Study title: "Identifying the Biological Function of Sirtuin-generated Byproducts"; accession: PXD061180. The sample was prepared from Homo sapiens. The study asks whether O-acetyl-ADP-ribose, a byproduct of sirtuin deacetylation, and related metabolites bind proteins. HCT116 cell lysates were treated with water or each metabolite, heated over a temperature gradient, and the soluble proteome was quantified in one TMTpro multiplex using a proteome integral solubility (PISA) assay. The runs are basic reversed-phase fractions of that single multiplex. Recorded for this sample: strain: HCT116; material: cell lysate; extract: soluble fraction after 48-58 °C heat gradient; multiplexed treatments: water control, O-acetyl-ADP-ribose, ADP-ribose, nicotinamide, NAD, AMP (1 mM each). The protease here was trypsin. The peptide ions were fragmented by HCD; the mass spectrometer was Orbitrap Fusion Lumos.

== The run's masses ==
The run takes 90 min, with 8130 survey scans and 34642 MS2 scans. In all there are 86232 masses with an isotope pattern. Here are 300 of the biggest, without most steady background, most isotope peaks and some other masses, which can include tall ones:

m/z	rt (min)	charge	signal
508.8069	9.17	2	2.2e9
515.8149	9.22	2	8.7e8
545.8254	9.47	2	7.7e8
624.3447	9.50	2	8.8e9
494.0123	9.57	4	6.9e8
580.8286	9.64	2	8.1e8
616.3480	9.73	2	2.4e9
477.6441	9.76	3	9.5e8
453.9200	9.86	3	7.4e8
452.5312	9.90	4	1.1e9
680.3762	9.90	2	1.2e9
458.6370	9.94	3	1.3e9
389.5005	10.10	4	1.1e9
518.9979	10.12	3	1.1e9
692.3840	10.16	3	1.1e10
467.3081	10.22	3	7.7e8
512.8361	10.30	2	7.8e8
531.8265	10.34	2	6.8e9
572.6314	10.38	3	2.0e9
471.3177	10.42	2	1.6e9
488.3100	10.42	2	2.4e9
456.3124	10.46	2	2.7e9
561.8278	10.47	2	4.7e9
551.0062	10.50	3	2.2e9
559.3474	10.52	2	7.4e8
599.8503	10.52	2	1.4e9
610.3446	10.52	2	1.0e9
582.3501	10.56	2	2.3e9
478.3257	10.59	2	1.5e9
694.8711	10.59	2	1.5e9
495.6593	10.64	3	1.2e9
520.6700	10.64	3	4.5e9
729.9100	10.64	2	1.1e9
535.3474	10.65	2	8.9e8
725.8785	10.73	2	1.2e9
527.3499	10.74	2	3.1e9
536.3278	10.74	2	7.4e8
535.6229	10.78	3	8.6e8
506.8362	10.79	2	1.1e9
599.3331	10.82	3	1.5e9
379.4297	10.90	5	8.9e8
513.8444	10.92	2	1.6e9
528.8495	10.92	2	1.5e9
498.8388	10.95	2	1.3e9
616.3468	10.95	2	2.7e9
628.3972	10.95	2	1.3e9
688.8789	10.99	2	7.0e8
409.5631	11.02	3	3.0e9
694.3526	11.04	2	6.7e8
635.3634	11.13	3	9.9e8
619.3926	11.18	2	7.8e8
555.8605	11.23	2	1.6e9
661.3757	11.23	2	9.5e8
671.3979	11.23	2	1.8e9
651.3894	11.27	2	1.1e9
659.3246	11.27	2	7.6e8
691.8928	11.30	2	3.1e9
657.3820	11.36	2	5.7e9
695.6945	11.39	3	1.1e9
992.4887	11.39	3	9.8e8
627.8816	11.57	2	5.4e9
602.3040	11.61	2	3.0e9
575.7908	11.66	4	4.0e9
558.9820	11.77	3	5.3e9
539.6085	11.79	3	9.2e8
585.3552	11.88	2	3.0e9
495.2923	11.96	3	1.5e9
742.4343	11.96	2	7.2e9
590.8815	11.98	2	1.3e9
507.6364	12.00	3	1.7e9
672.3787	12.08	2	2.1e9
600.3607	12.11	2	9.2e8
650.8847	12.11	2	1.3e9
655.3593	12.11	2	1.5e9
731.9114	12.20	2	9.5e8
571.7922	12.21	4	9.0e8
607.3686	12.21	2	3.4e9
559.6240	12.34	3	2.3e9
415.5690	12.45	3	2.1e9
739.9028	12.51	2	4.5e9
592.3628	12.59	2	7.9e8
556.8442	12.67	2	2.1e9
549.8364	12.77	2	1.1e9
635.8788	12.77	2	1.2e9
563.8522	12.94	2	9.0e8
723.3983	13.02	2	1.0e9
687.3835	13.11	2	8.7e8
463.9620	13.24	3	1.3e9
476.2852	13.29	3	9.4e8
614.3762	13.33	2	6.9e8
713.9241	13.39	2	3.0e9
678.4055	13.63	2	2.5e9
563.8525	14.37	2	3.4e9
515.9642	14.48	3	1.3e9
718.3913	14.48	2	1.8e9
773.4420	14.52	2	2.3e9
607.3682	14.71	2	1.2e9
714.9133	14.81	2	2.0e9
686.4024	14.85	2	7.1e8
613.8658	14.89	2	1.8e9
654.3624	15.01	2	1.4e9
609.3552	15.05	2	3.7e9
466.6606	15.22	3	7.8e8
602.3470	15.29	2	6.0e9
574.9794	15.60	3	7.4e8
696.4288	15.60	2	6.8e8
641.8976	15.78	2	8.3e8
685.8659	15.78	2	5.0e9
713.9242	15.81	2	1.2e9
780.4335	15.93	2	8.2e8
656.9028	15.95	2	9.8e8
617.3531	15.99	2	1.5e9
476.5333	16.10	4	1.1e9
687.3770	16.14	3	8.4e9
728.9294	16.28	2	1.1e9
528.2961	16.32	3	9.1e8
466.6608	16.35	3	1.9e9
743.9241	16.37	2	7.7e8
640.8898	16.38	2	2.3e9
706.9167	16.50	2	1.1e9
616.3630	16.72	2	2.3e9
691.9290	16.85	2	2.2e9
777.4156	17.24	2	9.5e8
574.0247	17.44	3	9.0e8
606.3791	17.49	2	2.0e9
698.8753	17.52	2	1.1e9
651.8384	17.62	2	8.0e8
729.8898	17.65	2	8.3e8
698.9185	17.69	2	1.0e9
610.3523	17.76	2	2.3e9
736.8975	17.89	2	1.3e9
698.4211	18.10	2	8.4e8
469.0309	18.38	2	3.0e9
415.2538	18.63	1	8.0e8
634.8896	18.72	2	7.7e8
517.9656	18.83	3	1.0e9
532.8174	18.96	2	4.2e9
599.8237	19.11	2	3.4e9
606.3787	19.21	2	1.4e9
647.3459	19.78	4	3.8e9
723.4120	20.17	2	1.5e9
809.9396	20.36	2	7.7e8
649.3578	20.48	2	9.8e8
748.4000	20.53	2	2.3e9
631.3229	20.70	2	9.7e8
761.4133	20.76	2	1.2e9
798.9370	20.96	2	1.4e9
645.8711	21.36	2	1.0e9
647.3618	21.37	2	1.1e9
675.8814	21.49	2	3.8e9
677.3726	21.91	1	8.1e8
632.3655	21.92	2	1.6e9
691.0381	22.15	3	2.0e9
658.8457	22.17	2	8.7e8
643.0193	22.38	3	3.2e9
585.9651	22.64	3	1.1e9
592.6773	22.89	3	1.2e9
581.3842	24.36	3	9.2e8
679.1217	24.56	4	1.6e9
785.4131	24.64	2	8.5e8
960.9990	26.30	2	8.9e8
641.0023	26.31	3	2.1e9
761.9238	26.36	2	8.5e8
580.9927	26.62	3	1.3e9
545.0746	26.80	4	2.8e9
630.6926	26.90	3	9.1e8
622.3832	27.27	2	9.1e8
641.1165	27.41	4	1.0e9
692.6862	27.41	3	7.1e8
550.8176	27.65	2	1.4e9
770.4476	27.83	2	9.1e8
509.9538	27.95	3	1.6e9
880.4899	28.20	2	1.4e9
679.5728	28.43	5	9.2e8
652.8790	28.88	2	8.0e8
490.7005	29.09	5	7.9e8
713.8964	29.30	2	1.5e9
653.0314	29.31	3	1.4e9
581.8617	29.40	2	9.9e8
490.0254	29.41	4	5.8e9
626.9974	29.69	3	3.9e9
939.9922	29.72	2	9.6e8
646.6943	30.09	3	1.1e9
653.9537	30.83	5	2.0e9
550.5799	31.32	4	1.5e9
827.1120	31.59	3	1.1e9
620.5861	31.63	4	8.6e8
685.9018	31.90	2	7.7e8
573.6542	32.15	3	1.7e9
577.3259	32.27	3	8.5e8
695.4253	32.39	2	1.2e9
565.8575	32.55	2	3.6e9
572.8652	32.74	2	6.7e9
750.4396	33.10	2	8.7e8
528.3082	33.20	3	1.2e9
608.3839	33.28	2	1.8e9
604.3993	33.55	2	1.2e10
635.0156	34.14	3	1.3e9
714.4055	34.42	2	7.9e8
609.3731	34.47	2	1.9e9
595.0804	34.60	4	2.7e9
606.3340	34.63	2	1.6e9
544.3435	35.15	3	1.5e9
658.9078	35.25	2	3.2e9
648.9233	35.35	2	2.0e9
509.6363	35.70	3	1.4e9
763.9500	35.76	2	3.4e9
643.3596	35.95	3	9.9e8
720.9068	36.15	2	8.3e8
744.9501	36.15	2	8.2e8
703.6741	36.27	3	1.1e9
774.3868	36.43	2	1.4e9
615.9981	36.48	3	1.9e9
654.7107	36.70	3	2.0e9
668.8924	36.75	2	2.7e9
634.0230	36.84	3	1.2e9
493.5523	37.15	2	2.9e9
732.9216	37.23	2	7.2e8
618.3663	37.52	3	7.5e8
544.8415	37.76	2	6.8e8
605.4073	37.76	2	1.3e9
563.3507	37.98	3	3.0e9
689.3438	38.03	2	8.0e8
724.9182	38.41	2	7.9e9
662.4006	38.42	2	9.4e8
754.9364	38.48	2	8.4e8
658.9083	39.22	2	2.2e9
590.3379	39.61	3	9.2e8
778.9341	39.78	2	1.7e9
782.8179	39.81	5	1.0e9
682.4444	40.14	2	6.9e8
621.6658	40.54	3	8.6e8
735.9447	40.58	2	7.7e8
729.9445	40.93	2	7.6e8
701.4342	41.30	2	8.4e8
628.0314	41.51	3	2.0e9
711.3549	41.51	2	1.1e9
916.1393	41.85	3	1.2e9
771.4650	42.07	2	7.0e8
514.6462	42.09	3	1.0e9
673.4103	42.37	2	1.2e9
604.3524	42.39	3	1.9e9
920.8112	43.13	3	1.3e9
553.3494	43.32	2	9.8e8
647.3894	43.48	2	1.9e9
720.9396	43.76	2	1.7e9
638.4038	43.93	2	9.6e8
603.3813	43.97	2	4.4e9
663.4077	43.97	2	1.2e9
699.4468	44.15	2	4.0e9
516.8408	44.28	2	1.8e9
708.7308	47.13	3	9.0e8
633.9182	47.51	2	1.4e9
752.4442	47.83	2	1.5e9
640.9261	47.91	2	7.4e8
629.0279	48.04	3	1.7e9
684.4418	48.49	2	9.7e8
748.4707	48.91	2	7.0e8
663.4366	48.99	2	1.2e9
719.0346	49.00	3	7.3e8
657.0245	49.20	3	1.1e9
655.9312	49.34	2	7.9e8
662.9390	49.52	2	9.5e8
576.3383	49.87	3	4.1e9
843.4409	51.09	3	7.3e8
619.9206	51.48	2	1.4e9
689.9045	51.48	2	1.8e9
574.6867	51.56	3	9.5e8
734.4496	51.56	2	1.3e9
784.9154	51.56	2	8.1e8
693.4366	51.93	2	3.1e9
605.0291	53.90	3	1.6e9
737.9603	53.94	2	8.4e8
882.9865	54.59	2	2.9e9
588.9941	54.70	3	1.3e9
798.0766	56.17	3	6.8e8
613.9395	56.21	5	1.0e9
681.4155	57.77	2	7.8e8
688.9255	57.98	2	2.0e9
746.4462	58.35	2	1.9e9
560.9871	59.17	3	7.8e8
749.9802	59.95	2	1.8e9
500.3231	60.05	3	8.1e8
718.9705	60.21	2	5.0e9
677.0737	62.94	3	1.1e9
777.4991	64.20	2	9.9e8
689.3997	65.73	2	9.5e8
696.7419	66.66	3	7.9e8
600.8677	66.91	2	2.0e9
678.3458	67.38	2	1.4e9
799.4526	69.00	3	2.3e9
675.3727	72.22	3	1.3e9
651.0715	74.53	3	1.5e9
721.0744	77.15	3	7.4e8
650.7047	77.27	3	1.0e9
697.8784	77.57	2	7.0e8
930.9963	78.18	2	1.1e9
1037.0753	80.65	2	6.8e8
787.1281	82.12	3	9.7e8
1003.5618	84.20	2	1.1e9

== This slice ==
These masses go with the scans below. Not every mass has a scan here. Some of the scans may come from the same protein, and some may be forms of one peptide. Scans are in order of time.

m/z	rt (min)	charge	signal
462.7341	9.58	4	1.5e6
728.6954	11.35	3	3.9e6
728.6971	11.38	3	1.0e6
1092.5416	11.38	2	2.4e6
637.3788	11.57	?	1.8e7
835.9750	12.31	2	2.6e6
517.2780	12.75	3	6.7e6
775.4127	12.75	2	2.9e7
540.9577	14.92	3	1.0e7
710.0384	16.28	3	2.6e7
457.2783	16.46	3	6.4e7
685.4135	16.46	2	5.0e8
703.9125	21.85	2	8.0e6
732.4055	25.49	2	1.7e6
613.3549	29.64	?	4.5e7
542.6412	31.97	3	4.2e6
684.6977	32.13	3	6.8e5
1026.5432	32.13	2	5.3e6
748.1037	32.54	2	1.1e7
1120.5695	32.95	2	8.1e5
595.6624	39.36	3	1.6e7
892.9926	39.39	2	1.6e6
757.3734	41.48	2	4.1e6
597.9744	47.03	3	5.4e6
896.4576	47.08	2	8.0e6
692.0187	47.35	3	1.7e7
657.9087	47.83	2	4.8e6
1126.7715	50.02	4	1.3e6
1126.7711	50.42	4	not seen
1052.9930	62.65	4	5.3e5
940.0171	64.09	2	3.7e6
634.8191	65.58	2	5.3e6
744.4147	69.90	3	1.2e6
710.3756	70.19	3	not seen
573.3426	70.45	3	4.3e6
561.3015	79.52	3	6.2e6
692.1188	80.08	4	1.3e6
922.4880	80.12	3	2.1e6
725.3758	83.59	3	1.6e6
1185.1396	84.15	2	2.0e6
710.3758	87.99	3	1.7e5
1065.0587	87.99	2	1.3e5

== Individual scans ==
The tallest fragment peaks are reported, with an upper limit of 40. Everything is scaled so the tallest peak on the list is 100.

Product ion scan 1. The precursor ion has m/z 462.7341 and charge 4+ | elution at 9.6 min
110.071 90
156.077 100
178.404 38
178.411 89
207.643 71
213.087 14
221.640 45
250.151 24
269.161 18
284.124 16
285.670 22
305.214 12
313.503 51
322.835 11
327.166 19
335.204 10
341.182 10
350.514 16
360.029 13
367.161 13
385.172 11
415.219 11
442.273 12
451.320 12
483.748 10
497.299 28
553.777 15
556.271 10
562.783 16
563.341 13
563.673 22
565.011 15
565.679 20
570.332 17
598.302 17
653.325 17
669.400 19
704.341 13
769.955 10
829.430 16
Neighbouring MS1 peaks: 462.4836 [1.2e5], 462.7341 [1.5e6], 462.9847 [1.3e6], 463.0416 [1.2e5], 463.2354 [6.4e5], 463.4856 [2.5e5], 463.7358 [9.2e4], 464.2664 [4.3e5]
Peptide candidates:
1. [TMTpro]-HGAVC[Carbamidomethyl]HTGAPDATLH | 99%
Protein: Protein transport protein Sec16A (SEC16A, O15027)
Annotated peaks:
110.071  H immonium
156.077  y1
213.087  int(PD)
221.640  b1^2+
250.151  b2^2+
269.161  y2
284.124  int(APD)
285.670  b3^2+
305.214  tag ion
322.835  b6^3+
327.166  y6^2+
335.204  b4^2+
385.172  int(PDAT)
415.219  b5^2+
442.273  b1
483.748  b6^2+
553.777  b8-H2O^2+
556.271  y5
562.783  b8^2+
570.332  b3
598.302  b9^2+
653.325  y6
669.400  b4
704.341  b11^2+
829.430  b5

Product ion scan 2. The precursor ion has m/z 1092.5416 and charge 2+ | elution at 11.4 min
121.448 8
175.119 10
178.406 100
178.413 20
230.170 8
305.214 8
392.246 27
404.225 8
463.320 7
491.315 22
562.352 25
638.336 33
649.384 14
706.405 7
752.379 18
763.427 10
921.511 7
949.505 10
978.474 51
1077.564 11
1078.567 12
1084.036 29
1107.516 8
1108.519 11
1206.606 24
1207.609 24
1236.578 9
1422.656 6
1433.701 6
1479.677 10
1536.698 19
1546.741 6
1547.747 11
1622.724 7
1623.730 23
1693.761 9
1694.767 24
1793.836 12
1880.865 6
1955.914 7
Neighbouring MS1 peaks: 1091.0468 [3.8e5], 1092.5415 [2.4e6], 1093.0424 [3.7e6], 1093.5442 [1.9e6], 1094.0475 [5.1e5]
Peptide candidates:
1. [TMTpro]-SVASGGWQEPENPHTQR | 99%
Protein: Dynactin subunit 4 (DCTN4, Q9UJW0)
Annotated peaks:
175.119  y1
305.214  tag ion
392.246  b1
404.225  y3
463.320  a2
491.315  b2
562.352  b3
638.336  y5
649.384  b4
706.405  b5
752.379  y6
763.427  b6
921.511  a7
949.505  b7
978.474  y8
1077.564  b8
1078.567  b8 isotope
1084.036  parent-NH3^2+
1107.516  y9
1108.519  y9 isotope
1206.606  b9
1207.609  b9 isotope
1546.741  b12
1547.747  b12 isotope
1622.724  y14
1693.761  y15

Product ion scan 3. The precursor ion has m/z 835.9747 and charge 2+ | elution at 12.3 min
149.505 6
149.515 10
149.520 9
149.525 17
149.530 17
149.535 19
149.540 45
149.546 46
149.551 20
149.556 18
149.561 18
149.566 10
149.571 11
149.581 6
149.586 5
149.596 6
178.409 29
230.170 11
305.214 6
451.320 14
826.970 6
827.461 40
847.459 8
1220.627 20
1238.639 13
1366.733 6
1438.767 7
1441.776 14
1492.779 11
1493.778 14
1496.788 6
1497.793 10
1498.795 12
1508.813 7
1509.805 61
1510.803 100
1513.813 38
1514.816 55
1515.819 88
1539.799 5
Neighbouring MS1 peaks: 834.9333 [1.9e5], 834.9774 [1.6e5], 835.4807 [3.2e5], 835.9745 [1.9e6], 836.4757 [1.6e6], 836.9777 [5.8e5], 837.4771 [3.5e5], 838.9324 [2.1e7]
Peptide candidates:
1. [TMTpro]-QREEMLEK[TMTpro] | 90%
Protein: Leucine-rich repeat flightless-interacting protein 1 (LRRFIP1, Q32MZ4)
Annotated peaks:
305.214  tag ion
451.320  y1
826.970  parent-H2O^2+
827.461  parent-NH3^2+
847.459  b4
1220.627  b7

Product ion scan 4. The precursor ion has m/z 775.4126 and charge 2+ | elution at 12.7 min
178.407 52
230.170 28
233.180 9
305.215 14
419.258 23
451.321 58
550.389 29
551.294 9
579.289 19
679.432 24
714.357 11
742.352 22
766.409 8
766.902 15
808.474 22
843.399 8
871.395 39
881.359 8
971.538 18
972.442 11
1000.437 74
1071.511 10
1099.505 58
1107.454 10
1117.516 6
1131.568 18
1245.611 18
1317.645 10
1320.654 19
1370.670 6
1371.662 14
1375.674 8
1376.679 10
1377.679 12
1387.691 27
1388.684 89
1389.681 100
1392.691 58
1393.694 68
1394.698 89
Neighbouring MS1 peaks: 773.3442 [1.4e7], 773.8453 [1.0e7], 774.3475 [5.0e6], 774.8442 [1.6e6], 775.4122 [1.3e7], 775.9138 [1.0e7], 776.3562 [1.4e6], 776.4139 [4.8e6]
Peptide candidates:
1. [TMTpro]-NC[Carbamidomethyl]YEEVK[TMTpro] | 99%
Protein: Cofilin-1 (CFL1, P23528)
Annotated peaks:
305.215  tag ion
419.258  b1
451.321  y1
550.389  y2
551.294  a2
579.289  b2
679.432  y3
714.357  a3
742.352  b3
766.409  parent-H2O^2+
766.902  parent-NH3^2+
808.474  y4
843.399  a4
871.395  b4
971.538  y5
972.442  a5
1000.437  b5
1071.511  a6
1099.505  b6
1131.568  y6

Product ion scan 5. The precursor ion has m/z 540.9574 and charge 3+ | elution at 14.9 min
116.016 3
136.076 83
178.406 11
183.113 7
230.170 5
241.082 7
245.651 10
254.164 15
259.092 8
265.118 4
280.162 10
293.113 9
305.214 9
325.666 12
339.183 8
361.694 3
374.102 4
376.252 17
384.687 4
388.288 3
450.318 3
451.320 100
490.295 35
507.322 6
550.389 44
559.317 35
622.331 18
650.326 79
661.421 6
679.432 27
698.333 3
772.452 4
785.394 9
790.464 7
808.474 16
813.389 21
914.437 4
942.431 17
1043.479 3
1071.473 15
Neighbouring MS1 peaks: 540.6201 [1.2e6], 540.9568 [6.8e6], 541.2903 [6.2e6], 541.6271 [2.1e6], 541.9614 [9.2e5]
Against scan 4, this peptide measures about 71.04 Da heavier. Shared peaks include scan 4's y1, y2, y3 and y4. Moved by the same mass: that scan's b1 to 490.295 (b2 here), b2 to 650.326 (b3 here), b3 to 813.389 (b4 here), b4 to 942.431 (b5 here), b5 to 1071.473 (b6 here).
Peptide candidates:
1. [TMTpro]-ANC[Carbamidomethyl]YEEVK[TMTpro] | 99%
Protein: Cofilin-1 (CFL1, P23528)
Annotated peaks:
136.076  Y immonium
241.082  int(EE-H2O)
259.092  int(EE)
265.118  int(YE-CO)
293.113  int(YE)
305.214  tag ion
376.252  b1
451.320  y1
490.295  b2
550.389  y2
622.331  a3
650.326  b3
661.421  y3-H2O
679.432  y3
785.394  a4
790.464  y4-H2O
808.474  y4
813.389  b4
914.437  a5
942.431  b5
1043.479  a6
1071.473  b6

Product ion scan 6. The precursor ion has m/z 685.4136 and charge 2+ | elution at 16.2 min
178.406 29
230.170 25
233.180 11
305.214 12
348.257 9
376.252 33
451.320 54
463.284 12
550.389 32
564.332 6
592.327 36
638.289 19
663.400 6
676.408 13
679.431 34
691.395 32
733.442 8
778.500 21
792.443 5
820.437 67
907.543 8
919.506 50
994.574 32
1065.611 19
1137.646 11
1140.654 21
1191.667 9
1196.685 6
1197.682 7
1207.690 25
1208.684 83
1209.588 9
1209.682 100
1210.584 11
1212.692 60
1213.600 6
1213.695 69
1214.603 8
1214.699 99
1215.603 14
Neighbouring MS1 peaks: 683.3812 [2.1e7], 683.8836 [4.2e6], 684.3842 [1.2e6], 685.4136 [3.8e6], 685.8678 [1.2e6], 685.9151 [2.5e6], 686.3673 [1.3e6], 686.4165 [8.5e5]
Peptide candidates:
1. [TMTpro]-ASEVEVK[TMTpro] | 99%
Protein: Leucine-rich repeat flightless-interacting protein 1 (LRRFIP1, Q32MZ4)
Annotated peaks:
305.214  tag ion
348.257  a1
376.252  b1
451.320  y1
463.284  b2
550.389  y2
564.332  a3
592.327  b3
663.400  a4
676.408  parent-H2O^2+
679.431  y3
691.395  b4
778.500  y4
792.443  a5
820.437  b5
907.543  y5
919.506  b6
994.574  y6

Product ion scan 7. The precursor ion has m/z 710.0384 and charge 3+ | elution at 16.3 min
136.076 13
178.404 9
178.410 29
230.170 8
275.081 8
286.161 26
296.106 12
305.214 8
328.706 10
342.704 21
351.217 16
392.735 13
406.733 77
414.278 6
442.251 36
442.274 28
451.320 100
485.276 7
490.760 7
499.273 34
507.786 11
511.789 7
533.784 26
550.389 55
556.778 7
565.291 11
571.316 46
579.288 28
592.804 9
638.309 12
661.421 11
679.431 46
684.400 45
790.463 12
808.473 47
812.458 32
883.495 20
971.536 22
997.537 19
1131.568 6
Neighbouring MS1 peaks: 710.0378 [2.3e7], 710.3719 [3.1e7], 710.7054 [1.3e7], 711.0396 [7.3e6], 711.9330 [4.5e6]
Relative to scan 5, this peptide measures about 507.24 Da heavier. Recurring here: that scan's y1, y2, y3 and y4. Moved by the same mass: scan 5's b1 to 883.495 (b5 here), b2 to 997.537 (b6 here).
Peptide candidates:
1. [TMTpro]-HELQANC[Carbamidomethyl]YEEVK[TMTpro] | 99%
Protein: Cofilin-1 (CFL1, P23528)
Annotated peaks:
136.076  Y immonium
275.081  int(NC[Carbamidomethyl])
286.161  b2^2+
305.214  tag ion
342.704  b3^2+
406.733  b4^2+
414.278  a1
442.251  b5^2+
442.274  b1
451.320  y1
490.760  b6-NH3^2+
499.273  b6^2+
550.389  y2
571.316  b2
579.288  b7^2+
661.421  y3-H2O
679.431  y3
684.400  b3
790.463  y4-H2O
808.473  y4
812.458  b4
883.495  b5
971.536  y5
997.537  b6
1131.568  y6

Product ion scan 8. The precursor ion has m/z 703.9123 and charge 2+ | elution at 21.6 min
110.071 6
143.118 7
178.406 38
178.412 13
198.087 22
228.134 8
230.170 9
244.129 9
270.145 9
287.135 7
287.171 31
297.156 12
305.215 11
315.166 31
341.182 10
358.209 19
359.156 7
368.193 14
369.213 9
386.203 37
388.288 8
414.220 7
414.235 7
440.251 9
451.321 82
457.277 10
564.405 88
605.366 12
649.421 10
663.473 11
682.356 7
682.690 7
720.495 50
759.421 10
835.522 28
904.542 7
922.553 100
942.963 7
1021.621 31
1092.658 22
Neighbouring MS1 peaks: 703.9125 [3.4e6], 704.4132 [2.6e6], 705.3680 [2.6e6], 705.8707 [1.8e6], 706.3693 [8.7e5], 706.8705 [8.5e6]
Peptide candidates:
1. ASGVAVSDGVIK[TMTpro] | 99%
Protein: Cofilin-1 (CFL1, P23528)
Annotated peaks:
198.087  b3-H2O
228.134  int(GVA)
244.129  int(SGV)
287.171  a4
297.156  b4-H2O
305.215  tag ion
315.166  b4
358.209  a5
359.156  int(VSDG)
368.193  b5-H2O
386.203  b5
451.321  y1
564.405  y2
663.473  y3
720.495  y4
835.522  y5
904.542  y6-H2O
922.553  y6
1021.621  y7
1092.658  y8

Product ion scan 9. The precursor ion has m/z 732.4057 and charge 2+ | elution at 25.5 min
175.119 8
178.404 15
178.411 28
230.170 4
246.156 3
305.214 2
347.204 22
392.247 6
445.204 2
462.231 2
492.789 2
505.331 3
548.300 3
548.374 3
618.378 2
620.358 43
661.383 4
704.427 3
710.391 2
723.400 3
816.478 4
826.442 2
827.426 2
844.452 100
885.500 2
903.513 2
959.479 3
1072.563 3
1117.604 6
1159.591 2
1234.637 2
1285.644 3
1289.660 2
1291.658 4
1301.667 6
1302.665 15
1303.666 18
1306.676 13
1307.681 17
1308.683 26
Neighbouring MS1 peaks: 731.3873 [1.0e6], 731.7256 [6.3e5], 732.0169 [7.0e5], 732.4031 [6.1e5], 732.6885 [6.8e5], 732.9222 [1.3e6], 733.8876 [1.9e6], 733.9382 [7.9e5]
Peptide candidates:
1. [TMTpro]-SLDPVSVDTAR | 99%
Protein: FH1/FH2 domain-containing protein 1 (FHOD1, Q9Y613)
Annotated peaks:
175.119  y1
246.156  y2
305.214  tag ion
347.204  y3
392.247  b1
445.204  y4-NH3
462.231  y4
505.331  b2
620.358  b3
723.400  parent-H2O^2+
816.478  b5
826.442  y8-H2O
827.426  y8-NH3
844.452  y8
885.500  b6-H2O
903.513  b6
959.479  y9
1072.563  y10
1117.604  b8

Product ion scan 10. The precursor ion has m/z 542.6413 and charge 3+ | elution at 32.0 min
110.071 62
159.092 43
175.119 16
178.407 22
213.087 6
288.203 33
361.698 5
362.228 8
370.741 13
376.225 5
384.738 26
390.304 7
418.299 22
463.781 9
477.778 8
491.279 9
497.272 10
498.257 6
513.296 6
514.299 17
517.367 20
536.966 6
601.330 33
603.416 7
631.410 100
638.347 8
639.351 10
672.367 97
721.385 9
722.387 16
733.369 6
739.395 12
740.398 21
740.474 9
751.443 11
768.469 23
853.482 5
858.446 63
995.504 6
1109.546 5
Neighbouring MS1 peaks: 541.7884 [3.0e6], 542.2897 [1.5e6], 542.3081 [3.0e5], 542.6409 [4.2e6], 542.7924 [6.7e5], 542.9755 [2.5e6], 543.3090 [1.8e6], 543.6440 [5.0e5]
Peptide candidates:
1. [TMTpro]-IVNHWASPELR | 99%
Protein: Protein transport protein Sec16A (SEC16A, O15027)
Annotated peaks:
110.071  H immonium
159.092  W immonium
175.119  y1
288.203  y2
376.225  b4-NH3^2+
384.738  b4^2+
390.304  a1
418.299  b1
477.778  b5^2+
497.272  y4-NH3
498.257  y8^2+
513.296  b6^2+
514.299  y4
517.367  b2
536.966  parent-NH3^3+
601.330  y5
603.416  a3
631.410  b3
672.367  y6
740.474  a4
751.443  b4-NH3
768.469  b4
858.446  y7
995.504  y8
1109.546  y9

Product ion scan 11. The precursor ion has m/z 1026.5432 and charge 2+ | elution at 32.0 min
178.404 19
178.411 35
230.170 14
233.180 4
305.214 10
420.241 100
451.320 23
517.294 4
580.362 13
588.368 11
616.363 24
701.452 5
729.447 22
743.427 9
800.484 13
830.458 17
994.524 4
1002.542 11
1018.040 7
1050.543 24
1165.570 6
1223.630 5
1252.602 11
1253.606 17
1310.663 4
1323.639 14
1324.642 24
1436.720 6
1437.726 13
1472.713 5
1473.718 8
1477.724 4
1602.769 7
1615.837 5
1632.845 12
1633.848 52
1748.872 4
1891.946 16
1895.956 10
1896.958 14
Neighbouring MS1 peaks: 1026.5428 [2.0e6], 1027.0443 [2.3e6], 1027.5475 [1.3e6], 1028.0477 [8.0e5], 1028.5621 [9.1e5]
Peptide candidates:
1. [TMTpro]-DPVIASDGYSYEK[TMTpro] | 99%
Protein: WD repeat, SAM and U-box domain-containing protein 1 (WDSUB1, Q8N9V3)
Annotated peaks:
305.214  tag ion
420.241  b1
451.320  y1
517.294  b2
580.362  y2
588.368  a3
616.363  b3
701.452  a4
729.447  b4
743.427  y3
800.484  b5
830.458  y4
1002.542  b7
1050.543  y6
1165.570  y7
1252.602  y8
1253.606  y8 isotope
1323.639  y9
1436.720  y10
1472.713  b11
1473.718  b11 isotope
1632.845  y12

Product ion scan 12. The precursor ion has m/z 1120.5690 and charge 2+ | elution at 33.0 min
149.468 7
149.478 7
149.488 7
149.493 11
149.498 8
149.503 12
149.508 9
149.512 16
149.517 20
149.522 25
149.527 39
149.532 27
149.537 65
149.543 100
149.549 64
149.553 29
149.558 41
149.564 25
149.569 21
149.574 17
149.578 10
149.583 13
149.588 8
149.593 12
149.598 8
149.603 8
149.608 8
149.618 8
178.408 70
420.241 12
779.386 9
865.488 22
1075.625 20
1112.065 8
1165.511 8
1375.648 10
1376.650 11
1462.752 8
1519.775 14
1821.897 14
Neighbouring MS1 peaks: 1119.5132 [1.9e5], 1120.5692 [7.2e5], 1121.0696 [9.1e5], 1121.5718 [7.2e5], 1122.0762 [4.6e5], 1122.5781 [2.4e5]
Peptide candidates:
1. [TMTpro]-DSSQGPC[Carbamidomethyl]EPLPGPLTQPR | 60%
Protein: Protein transport protein Sec16A (SEC16A, O15027), if the peptide is right
Annotated peaks:
420.241  b1
779.386  b5
865.488  y8
1075.625  y10
1112.065  parent-NH3^2+
1165.511  b8
1375.648  b10
1376.650  b10 isotope

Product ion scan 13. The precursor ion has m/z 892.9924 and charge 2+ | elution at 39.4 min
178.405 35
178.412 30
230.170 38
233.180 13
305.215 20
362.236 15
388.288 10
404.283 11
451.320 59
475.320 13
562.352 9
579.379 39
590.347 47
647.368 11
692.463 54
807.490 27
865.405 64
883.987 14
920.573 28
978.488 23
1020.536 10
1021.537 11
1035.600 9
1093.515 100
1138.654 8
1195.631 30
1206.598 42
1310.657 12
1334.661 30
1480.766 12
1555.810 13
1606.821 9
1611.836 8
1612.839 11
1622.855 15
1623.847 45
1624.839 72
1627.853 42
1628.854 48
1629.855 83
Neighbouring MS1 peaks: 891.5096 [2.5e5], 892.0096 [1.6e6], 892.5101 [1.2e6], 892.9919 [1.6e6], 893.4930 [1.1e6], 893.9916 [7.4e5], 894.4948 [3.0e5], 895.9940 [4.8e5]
Peptide candidates:
1. [TMTpro]-GLDC[Carbamidomethyl]DIDIQK[TMTpro] | 99%
Protein: Tyrosine-protein phosphatase non-receptor type 6 (PTPN6, P29350)
Annotated peaks:
305.215  tag ion
362.236  b1
451.320  y1
475.320  b2
562.352  a3
579.379  y2
590.347  b3
692.463  y3
807.490  y4
865.405  b5
883.987  parent-H2O^2+
920.573  y5
978.488  b6
1035.600  y6
1093.515  b7
1195.631  y7
1206.598  b8
1310.657  y8
1334.661  b9

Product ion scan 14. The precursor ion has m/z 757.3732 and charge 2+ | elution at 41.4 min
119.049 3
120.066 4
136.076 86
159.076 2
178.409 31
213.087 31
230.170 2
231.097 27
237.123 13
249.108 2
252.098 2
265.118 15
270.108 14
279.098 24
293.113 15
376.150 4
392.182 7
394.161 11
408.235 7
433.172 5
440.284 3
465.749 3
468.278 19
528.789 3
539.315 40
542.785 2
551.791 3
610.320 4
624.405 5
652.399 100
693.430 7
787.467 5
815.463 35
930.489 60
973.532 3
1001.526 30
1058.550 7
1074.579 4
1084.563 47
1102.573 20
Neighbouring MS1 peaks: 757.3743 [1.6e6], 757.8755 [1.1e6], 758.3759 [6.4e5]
Peptide candidates:
1. [TMTpro]-YALYDATYET | 99%
Protein: Cofilin-1 (CFL1, P23528) (or a close relative)
Annotated peaks:
120.066  y1
136.076  Y immonium
231.097  y2-H2O
237.123  int(TY-CO)
249.108  y2
265.118  int(TY)
279.098  int(YD)
293.113  int(YE)
392.182  int(LYD)
394.161  y3-H2O
440.284  a1
468.278  b1
539.315  b2
624.405  a3
652.399  b3
787.467  a4
815.463  b4
930.489  b5
973.532  a6
1001.526  b6
1074.579  a7
1084.563  b7-H2O
1102.573  b7

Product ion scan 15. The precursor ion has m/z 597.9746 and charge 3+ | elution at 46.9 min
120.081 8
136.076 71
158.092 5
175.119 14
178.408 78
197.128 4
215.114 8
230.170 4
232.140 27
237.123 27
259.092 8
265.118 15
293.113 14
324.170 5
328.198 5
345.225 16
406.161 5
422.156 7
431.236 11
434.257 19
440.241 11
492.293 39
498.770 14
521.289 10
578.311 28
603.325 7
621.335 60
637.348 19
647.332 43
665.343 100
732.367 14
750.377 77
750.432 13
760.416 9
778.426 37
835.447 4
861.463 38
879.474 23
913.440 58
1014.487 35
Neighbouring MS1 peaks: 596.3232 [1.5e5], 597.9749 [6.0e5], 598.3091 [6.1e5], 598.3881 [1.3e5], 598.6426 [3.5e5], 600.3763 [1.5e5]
Peptide candidates:
1. [TMTpro]-ESGSLTYEEFLGR | 99%
Protein: RING finger protein 141 (RNF141, Q8WVD5)
Annotated peaks:
120.081  F immonium
136.076  Y immonium
158.092  y1-NH3
175.119  y1
215.114  y2-NH3
232.140  y2
237.123  int(TY-CO)
259.092  int(EE)
265.118  int(TY)
293.113  int(YE)
328.198  y3-NH3
345.225  y3
406.161  int(EEF)
422.156  int(YEE)
434.257  b1
492.293  y4
521.289  b2
578.311  b3
603.325  y5-H2O
621.335  y5
637.348  a4
647.332  b4-H2O
665.343  b4
732.367  y6-H2O
750.377  y6
750.432  a5
760.416  b5-H2O
778.426  b5
861.463  b6-H2O
879.474  b6
913.440  y7
1014.487  y8

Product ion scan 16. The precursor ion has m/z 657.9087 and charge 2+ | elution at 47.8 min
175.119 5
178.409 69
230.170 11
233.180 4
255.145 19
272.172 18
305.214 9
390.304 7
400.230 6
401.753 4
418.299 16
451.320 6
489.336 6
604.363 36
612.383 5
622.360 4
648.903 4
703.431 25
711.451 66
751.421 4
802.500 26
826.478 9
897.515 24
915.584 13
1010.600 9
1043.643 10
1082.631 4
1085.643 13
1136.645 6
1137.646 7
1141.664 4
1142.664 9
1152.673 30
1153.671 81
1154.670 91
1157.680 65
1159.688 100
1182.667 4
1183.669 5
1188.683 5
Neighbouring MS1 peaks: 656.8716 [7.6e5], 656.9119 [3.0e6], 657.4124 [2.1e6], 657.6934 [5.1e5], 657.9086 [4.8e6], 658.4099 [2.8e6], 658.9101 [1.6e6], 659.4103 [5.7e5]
Peptide candidates:
1. [TMTpro]-LADVVLQPR | 99%
Protein: Mitochondrial-processing peptidase subunit alpha (PMPCA, Q10713)
Annotated peaks:
175.119  y1
255.145  y2-NH3
272.172  y2
305.214  tag ion
390.304  a1
400.230  y3
418.299  b1
489.336  b2
604.363  b3
612.383  y5
648.903  parent-H2O^2+
703.431  b4
711.451  y6
802.500  b5
826.478  y7
897.515  y8
915.584  b6
1043.643  b7

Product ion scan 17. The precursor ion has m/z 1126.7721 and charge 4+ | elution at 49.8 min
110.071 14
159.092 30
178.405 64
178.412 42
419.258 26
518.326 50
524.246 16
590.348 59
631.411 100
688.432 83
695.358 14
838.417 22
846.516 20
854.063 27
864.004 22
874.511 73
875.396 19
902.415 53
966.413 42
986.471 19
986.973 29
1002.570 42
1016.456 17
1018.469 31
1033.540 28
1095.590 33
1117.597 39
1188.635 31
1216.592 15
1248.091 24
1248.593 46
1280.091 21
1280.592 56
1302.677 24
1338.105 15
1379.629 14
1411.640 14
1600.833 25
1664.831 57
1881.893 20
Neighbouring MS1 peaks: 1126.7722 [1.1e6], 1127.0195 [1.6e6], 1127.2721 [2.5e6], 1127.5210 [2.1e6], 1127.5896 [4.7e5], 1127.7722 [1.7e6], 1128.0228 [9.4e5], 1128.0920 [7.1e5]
Peptide candidates:
1. [TMTpro]-NVLGWQDANSTEFDPTTSHPVVVDM[Oxidation]PEHNPGQMGGTM[Dioxidation]R | 20%
2. [TMTpro]-NVLGWQDANSTEFDPTTSHPVVVDM[Oxidation]PEHNPGQM[Dioxidation]GGTMR | 15%
The doubt is over which residue is modified.
Protein: CTP synthase 1 (CTPS1, P17812), if the peptide is right
Annotated peaks, taking the likeliest candidate:
110.071  H immonium
159.092  W immonium
419.258  b1
518.326  b2
524.246  int(PTTSH)
631.411  b3
688.432  b4
846.516  a5
874.511  b5
966.413  y9
1002.570  b6
1117.597  b7
1188.635  b8
1302.677  b9
1881.893  b14

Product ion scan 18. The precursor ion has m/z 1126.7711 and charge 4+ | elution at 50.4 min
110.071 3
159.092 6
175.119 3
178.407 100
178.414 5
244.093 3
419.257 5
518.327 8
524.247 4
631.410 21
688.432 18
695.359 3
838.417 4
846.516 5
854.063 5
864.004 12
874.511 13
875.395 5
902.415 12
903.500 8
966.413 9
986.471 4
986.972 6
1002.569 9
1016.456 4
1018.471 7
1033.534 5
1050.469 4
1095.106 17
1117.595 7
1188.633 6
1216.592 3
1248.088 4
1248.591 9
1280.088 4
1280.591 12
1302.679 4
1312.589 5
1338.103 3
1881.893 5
Peptide candidates:
1. [TMTpro]-NVLGWQDANSTEFDPTTSHPVVVDM[Oxidation]PEHNPGQM[Dioxidation]GGTMR | 20%
2. [TMTpro]-NVLGWQDANSTEFDPTTSHPVVVDM[Oxidation]PEHNPGQMGGTM[Dioxidation]R | 15%
The doubt is over which residue is modified.
Protein: CTP synthase 1 (CTPS1, P17812), if the peptide is right
Annotated peaks, taking the likeliest candidate:
110.071  H immonium
159.092  W immonium
175.119  y1
419.257  b1
518.327  b2
524.247  int(PTTSH)
631.410  b3
688.432  b4
846.516  a5
874.511  b5
966.413  y9
1002.569  b6
1018.471  y19-CH4SO^2+
1050.469  y19^2+
1117.595  b7
1188.633  b8
1302.679  b9
1881.893  b14

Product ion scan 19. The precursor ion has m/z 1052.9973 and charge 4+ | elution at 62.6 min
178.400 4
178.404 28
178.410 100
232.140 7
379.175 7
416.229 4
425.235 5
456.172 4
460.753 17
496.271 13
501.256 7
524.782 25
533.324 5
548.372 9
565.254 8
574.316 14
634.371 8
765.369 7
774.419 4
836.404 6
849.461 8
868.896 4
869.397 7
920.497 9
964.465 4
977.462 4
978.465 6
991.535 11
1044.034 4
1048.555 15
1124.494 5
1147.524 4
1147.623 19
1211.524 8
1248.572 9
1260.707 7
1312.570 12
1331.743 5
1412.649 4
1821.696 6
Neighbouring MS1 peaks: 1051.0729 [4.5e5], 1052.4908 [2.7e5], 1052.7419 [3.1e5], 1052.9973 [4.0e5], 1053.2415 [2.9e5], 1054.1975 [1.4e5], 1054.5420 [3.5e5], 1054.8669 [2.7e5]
Peptide candidates:
1. [TMTpro]-DITSQAAGVLAQSSTSEEPDENSSSVTSC[Carbamidomethyl]QASLWM[Oxidation]GR as its M+2 isotope | 85%
Protein: RING finger protein 141 (RNF141, Q8WVD5)
Annotated peaks:
232.140  y2
379.175  y3
456.172  int(PDEN)
501.256  y4-CH4SO
533.324  b2
565.254  y4
634.371  b3
765.369  y6
836.404  y7
849.461  b5
920.497  b6
964.465  y8
991.535  b7
1048.555  b8
1124.494  y9
1147.524  y10-CH4SO
1147.623  b9
1211.524  y10
1248.572  y11-CH4SO
1260.707  b10
1312.570  y11
1331.743  b11

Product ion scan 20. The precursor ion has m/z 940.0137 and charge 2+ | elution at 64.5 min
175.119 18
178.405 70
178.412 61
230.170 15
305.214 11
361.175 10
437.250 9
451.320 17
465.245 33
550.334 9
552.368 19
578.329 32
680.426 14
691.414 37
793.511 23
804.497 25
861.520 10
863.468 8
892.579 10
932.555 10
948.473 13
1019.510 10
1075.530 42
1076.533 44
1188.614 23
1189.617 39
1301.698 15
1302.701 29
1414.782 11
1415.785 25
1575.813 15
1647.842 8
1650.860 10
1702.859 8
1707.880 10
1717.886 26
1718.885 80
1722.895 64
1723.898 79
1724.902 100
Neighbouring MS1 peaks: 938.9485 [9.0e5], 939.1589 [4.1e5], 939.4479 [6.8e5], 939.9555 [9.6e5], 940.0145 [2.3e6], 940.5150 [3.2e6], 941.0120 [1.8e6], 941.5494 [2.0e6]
Peptide candidates:
1. [TMTpro]-C[Carbamidomethyl]LLLGAGTLGC[Carbamidomethyl]NVAR | 99%
Protein: Ubiquitin-like modifier-activating enzyme ATG7 (ATG7, O95352)
Annotated peaks:
175.119  y1
305.214  tag ion
437.250  a1
465.245  b1
550.334  a2
578.329  b2
691.414  b3
804.497  b4
861.520  b5
932.555  b6
1075.530  y11
1076.533  y11 isotope
1188.614  y12
1301.698  y13
1414.782  y14

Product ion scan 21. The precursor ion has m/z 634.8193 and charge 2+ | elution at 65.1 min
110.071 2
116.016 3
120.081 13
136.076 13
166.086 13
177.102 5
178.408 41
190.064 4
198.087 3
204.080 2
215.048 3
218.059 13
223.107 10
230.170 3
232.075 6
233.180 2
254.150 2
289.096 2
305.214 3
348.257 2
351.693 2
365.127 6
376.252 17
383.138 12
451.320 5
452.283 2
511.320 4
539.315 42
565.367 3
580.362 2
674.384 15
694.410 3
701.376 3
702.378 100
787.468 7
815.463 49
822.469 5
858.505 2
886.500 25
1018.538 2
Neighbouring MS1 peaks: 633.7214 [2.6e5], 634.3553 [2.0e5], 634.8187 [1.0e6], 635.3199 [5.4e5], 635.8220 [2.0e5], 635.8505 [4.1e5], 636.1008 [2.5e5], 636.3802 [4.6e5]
Peptide candidates:
1. [TMTpro]-AYYLAC[Carbamidomethyl]GF | 99%
Protein: Dynactin subunit 4 (DCTN4, Q9UJW0)
Annotated peaks:
120.081  F immonium
136.076  Y immonium
166.086  y1
190.064  int(C[Carbamidomethyl]G-CO)
204.080  int(AC[Carbamidomethyl]-CO)
218.059  int(C[Carbamidomethyl]G)
223.107  y2
232.075  int(AC[Carbamidomethyl])
289.096  int(AC[Carbamidomethyl]G)
305.214  tag ion
348.257  a1
365.127  y3-H2O
376.252  b1
383.138  y3
511.320  a2
539.315  b2
674.384  a3
702.378  b3
787.468  a4
815.463  b4
858.505  a5
886.500  b5

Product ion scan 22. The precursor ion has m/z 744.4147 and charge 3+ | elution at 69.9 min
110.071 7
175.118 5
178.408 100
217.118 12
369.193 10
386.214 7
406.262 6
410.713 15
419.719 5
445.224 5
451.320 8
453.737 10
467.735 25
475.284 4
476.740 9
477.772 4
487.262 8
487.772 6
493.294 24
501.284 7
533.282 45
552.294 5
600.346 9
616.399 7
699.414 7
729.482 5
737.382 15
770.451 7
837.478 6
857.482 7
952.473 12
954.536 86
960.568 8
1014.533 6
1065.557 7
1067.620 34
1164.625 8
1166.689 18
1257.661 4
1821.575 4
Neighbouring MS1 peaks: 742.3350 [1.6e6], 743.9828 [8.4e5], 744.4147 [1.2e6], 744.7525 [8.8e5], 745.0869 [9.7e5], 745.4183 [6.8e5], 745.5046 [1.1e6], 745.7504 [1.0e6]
Peptide candidates:
1. [TMTpro]-TSPM[Oxidation]TNLVLPSAVLTPNR | 99%
Protein: WD repeat, SAM and U-box domain-containing protein 1 (WDSUB1, Q8N9V3)
Annotated peaks:
175.118  y1
386.214  y3
406.262  b1
475.284  b2-H2O
477.772  y9^2+
487.262  y4
493.294  b2
600.346  y5
699.414  y6
737.382  b4
770.451  y7
857.482  y8
952.473  b6
954.536  y9
1065.557  b7
1067.620  y10
1164.625  b8
1166.689  y11

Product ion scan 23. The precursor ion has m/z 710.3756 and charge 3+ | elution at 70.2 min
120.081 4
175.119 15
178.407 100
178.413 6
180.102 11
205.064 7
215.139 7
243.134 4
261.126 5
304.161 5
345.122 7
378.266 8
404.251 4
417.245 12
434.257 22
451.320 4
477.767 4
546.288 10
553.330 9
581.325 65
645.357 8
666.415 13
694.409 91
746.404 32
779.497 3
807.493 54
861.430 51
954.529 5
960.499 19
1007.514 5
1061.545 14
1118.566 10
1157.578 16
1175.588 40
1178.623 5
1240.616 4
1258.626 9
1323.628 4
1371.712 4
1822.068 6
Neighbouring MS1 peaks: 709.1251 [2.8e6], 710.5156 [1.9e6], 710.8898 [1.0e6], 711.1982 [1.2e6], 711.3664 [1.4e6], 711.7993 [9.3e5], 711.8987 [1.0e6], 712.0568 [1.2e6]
Peptide candidates:
1. [TMTpro]-EFILM[Oxidation]GGTVDTVELER | 99%
Protein: Mitochondrial-processing peptidase subunit alpha (PMPCA, Q10713)
Annotated peaks:
120.081  F immonium
175.119  y1
205.064  int(M[Oxidation]G)
215.139  int(EL-CO)
243.134  int(EL)
261.126  int(LM[Oxidation])
304.161  y2
417.245  y3
434.257  b1
546.288  y4
553.330  a2
581.325  b2
645.357  y5
666.415  a3
694.409  b3
746.404  y6
779.497  a4
807.493  b4
861.430  y7
954.529  b5
960.499  y8
1061.545  y9
1118.566  y10
1157.578  y11-H2O
1175.588  y11
1258.626  y12-CH4SO
1371.712  y13-CH4SO

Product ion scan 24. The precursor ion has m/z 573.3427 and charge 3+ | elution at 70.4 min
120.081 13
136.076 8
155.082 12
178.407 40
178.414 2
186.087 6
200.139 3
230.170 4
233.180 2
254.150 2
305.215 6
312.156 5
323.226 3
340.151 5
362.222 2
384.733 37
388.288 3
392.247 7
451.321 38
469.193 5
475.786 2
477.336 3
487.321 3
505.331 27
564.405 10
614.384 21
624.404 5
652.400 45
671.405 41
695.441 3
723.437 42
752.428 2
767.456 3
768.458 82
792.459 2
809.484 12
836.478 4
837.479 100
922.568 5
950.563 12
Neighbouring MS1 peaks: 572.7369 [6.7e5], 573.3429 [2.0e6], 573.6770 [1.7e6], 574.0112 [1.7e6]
Peptide candidates:
1. [TMTpro]-SLFANIPGYK[TMTpro] | 99%
Protein: Ubiquitin-like modifier-activating enzyme ATG7 (ATG7, O95352)
Annotated peaks:
120.081  F immonium
136.076  Y immonium
155.082  int(PG)
186.087  int(AN)
305.215  tag ion
384.733  y4^2+
392.247  b1
451.321  y1
477.336  a2
487.321  b2-H2O
505.331  b2
614.384  y2
624.404  a3
652.400  b3
671.405  y3
695.441  a4
723.437  b4
768.458  y4
809.484  a5
837.479  b5
922.568  a6
950.563  b6

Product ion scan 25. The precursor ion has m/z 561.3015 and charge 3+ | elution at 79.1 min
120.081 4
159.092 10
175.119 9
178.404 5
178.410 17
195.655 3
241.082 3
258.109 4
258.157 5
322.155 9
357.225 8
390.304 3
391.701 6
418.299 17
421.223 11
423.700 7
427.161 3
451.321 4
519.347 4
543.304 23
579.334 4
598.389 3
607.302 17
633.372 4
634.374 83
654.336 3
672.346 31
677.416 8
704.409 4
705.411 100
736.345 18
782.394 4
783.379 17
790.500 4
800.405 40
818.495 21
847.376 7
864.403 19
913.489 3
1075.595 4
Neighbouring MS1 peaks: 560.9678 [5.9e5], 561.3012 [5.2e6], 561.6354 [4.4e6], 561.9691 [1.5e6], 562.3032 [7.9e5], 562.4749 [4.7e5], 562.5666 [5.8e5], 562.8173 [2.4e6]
Peptide candidates:
1. [TMTpro]-ITDAIQEWVM[Oxidation]R | 99%
Protein: CTP synthase 1 (CTPS1, P17812)
Annotated peaks:
159.092  W immonium
175.119  y1
258.109  int(QE)
258.157  y2-CH4SO
322.155  y2
357.225  y3-CH4SO
390.304  a1
418.299  b1
421.223  y3
423.700  y6-H2O^2+
519.347  b2
543.304  y4-CH4SO
607.302  y4
634.374  b3
672.346  y5-CH4SO
677.416  a4
705.411  b4
736.345  y5
790.500  a5
800.405  y6-CH4SO
818.495  b5
847.376  y6-NH3
864.403  y6
913.489  y7-CH4SO
1075.595  b7

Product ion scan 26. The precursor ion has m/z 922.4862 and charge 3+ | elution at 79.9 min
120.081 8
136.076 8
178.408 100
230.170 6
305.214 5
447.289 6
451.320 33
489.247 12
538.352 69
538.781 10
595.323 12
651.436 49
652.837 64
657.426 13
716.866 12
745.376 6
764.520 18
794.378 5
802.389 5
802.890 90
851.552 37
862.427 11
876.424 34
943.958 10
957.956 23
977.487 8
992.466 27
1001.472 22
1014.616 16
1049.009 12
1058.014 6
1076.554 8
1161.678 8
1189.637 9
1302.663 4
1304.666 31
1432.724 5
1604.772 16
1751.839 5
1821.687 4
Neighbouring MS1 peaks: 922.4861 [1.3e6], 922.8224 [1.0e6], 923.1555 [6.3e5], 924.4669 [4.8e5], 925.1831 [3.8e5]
Peptide candidates:
1. [TMTpro]-REEEEVLDQGDFYSLLSK[TMTpro] | 99%
Protein: Peptidyl-glycine alpha-amidating monooxygenase (PAM, P19021)
Annotated peaks:
120.081  F immonium
136.076  Y immonium
305.214  tag ion
451.320  y1
489.247  b5^2+
538.352  y2
538.781  b6^2+
595.323  b7^2+
651.436  y3
652.837  b8^2+
716.866  b9^2+
745.376  b10^2+
764.520  y4
794.378  b11-NH3^2+
802.890  b11^2+
851.552  y5
876.424  b12^2+
957.956  b13^2+
977.487  b5
992.466  b14-H2O^2+
1001.472  b14^2+
1014.616  y6
1049.009  b15-H2O^2+
1058.014  b15^2+
1076.554  b6
1161.678  y7
1189.637  b7
1304.666  b8
1432.724  b9
1604.772  b11
1751.839  b12

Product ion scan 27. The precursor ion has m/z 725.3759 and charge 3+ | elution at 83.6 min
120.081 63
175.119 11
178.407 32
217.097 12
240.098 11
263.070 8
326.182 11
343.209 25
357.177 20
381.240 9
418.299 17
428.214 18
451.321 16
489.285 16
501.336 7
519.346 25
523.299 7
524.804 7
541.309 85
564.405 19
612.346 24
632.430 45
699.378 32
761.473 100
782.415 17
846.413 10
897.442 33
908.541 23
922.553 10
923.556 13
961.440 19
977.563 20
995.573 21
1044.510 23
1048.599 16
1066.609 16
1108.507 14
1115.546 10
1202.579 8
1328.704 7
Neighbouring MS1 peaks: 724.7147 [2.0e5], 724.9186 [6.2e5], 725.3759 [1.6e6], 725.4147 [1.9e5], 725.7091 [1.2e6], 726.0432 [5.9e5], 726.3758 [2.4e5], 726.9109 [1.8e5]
Peptide candidates:
1. [TMTpro]-LTLEFSAFDM[Oxidation]SAPTPAR | 99%
Protein: Ubiquitin-like modifier-activating enzyme ATG7 (ATG7, O95352)
Annotated peaks:
120.081  F immonium
175.119  y1
263.070  int(DM[Oxidation])
326.182  y3-NH3
343.209  y3
357.177  int(SAPT)
418.299  b1
501.336  b2-H2O
519.346  b2
523.299  y5-H2O
541.309  y5
612.346  y6
632.430  b3
699.378  y7
761.473  b4
782.415  y8-CH4SO
846.413  y8
897.442  y9-CH4SO
908.541  b5
961.440  y9
977.563  b6-H2O
995.573  b6
1044.510  y10-CH4SO
1048.599  b7-H2O
1066.609  b7
1108.507  y10
1115.546  y11-CH4SO
1202.579  y12-CH4SO
1328.704  b9

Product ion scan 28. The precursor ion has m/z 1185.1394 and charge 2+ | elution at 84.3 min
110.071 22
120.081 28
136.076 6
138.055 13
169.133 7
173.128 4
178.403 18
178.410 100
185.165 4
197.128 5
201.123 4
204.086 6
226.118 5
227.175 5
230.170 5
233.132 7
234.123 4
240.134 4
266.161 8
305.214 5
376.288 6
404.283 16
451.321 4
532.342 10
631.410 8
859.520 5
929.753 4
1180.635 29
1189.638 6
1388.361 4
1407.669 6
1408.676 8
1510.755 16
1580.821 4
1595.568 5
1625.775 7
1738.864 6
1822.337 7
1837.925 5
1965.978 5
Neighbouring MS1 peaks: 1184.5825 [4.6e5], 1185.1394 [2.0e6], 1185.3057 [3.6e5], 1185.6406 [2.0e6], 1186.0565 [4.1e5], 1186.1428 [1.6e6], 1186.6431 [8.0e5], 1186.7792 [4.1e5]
Peptide candidates:
1. [TMTpro]-VQVLDNQNVSNGC[Carbamidomethyl]VSK[TMTpro] | 90%
Protein: Isoform 5a of Paired box protein Pax-6 (PAX6, P26367-2)
Annotated peaks:
305.214  tag ion
376.288  a1
404.283  b1
451.321  y1
532.342  b2
631.410  b3
859.520  b5
1510.755  y11
1625.775  y12
1738.864  y13
1837.925  y14
1965.978  y15

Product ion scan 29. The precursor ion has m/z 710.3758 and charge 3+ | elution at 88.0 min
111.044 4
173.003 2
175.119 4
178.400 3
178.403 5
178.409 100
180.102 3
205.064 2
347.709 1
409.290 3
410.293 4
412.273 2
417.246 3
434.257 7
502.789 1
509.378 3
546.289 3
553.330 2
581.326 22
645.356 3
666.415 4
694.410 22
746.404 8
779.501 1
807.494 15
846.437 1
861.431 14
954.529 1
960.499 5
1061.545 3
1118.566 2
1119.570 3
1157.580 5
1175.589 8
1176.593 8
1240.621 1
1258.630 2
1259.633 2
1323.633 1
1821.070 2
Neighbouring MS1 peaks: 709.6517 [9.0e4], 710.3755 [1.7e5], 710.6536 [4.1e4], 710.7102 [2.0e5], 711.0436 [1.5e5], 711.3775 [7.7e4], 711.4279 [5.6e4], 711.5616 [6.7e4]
Same precursor as scan 23, but 18 min later. Shared peaks include scan 23's y4, y5, y6, y7, y8, y9, y10 and y11.
Peptide candidates:
1. [TMTpro]-EFILM[Oxidation]GGTVDTVELER | 99%
Protein: Mitochondrial-processing peptidase subunit alpha (PMPCA, Q10713)
Annotated peaks:
175.119  y1
205.064  int(M[Oxidation]G)
417.246  y3
434.257  b1
546.289  y4
553.330  a2
581.326  b2
645.356  y5
666.415  a3
694.410  b3
746.404  y6
779.501  a4
807.494  b4
861.431  y7
954.529  b5
960.499  y8
1061.545  y9
1118.566  y10
1119.570  y10 isotope
1157.580  y11-H2O
1175.589  y11
1176.593  y11 isotope
1258.630  y12-CH4SO
1259.633  y12-CH4SO isotope

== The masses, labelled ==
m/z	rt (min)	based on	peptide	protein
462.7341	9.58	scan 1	[TMTpro]-HGAVC[Carbamidomethyl]HTGAPDATLH	SEC16A
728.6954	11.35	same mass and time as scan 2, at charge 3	[TMTpro]-SVASGGWQEPENPHTQR	DCTN4
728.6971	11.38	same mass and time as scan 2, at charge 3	[TMTpro]-SVASGGWQEPENPHTQR	DCTN4
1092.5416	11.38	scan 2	[TMTpro]-SVASGGWQEPENPHTQR	DCTN4
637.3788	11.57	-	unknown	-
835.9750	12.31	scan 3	[TMTpro]-QREEMLEK[TMTpro]	LRRFIP1
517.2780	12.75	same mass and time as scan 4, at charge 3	[TMTpro]-NC[Carbamidomethyl]YEEVK[TMTpro]	CFL1
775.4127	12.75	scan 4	[TMTpro]-NC[Carbamidomethyl]YEEVK[TMTpro]	CFL1
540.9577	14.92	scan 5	[TMTpro]-ANC[Carbamidomethyl]YEEVK[TMTpro]	CFL1
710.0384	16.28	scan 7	[TMTpro]-HELQANC[Carbamidomethyl]YEEVK[TMTpro]	CFL1
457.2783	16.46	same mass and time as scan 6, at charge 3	[TMTpro]-ASEVEVK[TMTpro]	LRRFIP1
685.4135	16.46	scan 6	[TMTpro]-ASEVEVK[TMTpro]	LRRFIP1
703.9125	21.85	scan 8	ASGVAVSDGVIK[TMTpro]	CFL1
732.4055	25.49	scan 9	[TMTpro]-SLDPVSVDTAR	FHOD1
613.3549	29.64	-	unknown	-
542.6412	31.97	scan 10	[TMTpro]-IVNHWASPELR	SEC16A
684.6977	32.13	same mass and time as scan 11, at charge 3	[TMTpro]-DPVIASDGYSYEK[TMTpro]	WDSUB1
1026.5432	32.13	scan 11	[TMTpro]-DPVIASDGYSYEK[TMTpro]	WDSUB1
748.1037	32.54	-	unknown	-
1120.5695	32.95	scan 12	[TMTpro]-DSSQGPC[Carbamidomethyl]EPLPGPLTQPR (uncertain)	SEC16A, if the peptide is right
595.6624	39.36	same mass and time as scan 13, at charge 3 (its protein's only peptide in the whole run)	[TMTpro]-GLDC[Carbamidomethyl]DIDIQK[TMTpro]	PTPN6 (rests on one peptide)
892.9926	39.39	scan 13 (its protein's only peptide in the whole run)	[TMTpro]-GLDC[Carbamidomethyl]DIDIQK[TMTpro]	PTPN6 (rests on one peptide)
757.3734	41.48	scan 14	[TMTpro]-YALYDATYET	CFL1 (or a close relative)
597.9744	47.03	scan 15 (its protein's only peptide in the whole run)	[TMTpro]-ESGSLTYEEFLGR	RNF141 (rests on one peptide)
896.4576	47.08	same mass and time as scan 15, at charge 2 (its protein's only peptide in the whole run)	[TMTpro]-ESGSLTYEEFLGR	RNF141 (rests on one peptide)
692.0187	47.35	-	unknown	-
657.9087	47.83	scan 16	[TMTpro]-LADVVLQPR	PMPCA
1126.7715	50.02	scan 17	[TMTpro]-NVLGWQDANSTEFDPTTSHPVVVDM[Oxidation]PEHNPGQMGGTM[Dioxidation]R (only a guess)	CTPS1, if the peptide is right
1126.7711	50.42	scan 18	[TMTpro]-NVLGWQDANSTEFDPTTSHPVVVDM[Oxidation]PEHNPGQM[Dioxidation]GGTMR (only a guess)	CTPS1, if the peptide is right
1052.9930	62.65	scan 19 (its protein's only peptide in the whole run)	[TMTpro]-DITSQAAGVLAQSSTSEEPDENSSSVTSC[Carbamidomethyl]QASLWM[Oxidation]GR as its M+2 isotope	RNF141 (rests on one peptide)
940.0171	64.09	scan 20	[TMTpro]-C[Carbamidomethyl]LLLGAGTLGC[Carbamidomethyl]NVAR	ATG7
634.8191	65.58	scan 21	[TMTpro]-AYYLAC[Carbamidomethyl]GF	DCTN4
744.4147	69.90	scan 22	[TMTpro]-TSPM[Oxidation]TNLVLPSAVLTPNR	WDSUB1
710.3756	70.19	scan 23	[TMTpro]-EFILM[Oxidation]GGTVDTVELER	PMPCA
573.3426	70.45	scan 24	[TMTpro]-SLFANIPGYK[TMTpro]	ATG7
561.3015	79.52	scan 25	[TMTpro]-ITDAIQEWVM[Oxidation]R	CTPS1
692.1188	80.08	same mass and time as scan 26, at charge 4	[TMTpro]-REEEEVLDQGDFYSLLSK[TMTpro]	PAM
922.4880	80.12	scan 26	[TMTpro]-REEEEVLDQGDFYSLLSK[TMTpro]	PAM
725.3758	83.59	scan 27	[TMTpro]-LTLEFSAFDM[Oxidation]SAPTPAR	ATG7
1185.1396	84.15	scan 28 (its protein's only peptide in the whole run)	[TMTpro]-VQVLDNQNVSNGC[Carbamidomethyl]VSK[TMTpro]	PAX6 (rests on one peptide)
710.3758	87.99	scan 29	[TMTpro]-EFILM[Oxidation]GGTVDTVELER	PMPCA
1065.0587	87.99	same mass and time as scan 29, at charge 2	[TMTpro]-EFILM[Oxidation]GGTVDTVELER	PMPCA

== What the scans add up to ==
- Scans 1 and 10: 2 peptides of Protein transport protein Sec16A (SEC16A, O15027). These scans cover residues 308-318 and 500-514 of its 2357 residues. Scan 12 may belong here too.
- Scans 2 and 21: 2 peptides of Dynactin subunit 4 (DCTN4, Q9UJW0). These scans cover residues 106-113 and 127-143 of its 460 residues.
- Scans 3 and 6: 2 peptides of Leucine-rich repeat flightless-interacting protein 1 (LRRFIP1, Q32MZ4). These scans cover residues 243-250 and 299-305 of its 808 residues.
- Scans 4, 5, 7, 8 and 14: 5 peptides of Cofilin-1 (CFL1, P23528). These scans cover residues 2-13, 82-91 and 133-144 of its 166 residues. 1 of the peptides could also come from a close relative.
- Scans 11 and 22: 2 peptides of WD repeat, SAM and U-box domain-containing protein 1 (WDSUB1, Q8N9V3). These scans cover residues 419-431 and 444-461 of its 476 residues.
- Scans 15 and 19: 2 peptides of RING finger protein 141 (RNF141, Q8WVD5). These scans cover residues 29-41 and 109-145 of its 230 residues.
- Scans 16, 23 and 29: 2 peptides of Mitochondrial-processing peptidase subunit alpha (PMPCA, Q10713). These scans cover residues 167-175 and 411-426 of its 525 residues.
- Scans 20, 24 and 27: 3 peptides of Ubiquitin-like modifier-activating enzyme ATG7 (ATG7, O95352). These scans cover residues 63-79, 358-372 and 538-547 of its 703 residues.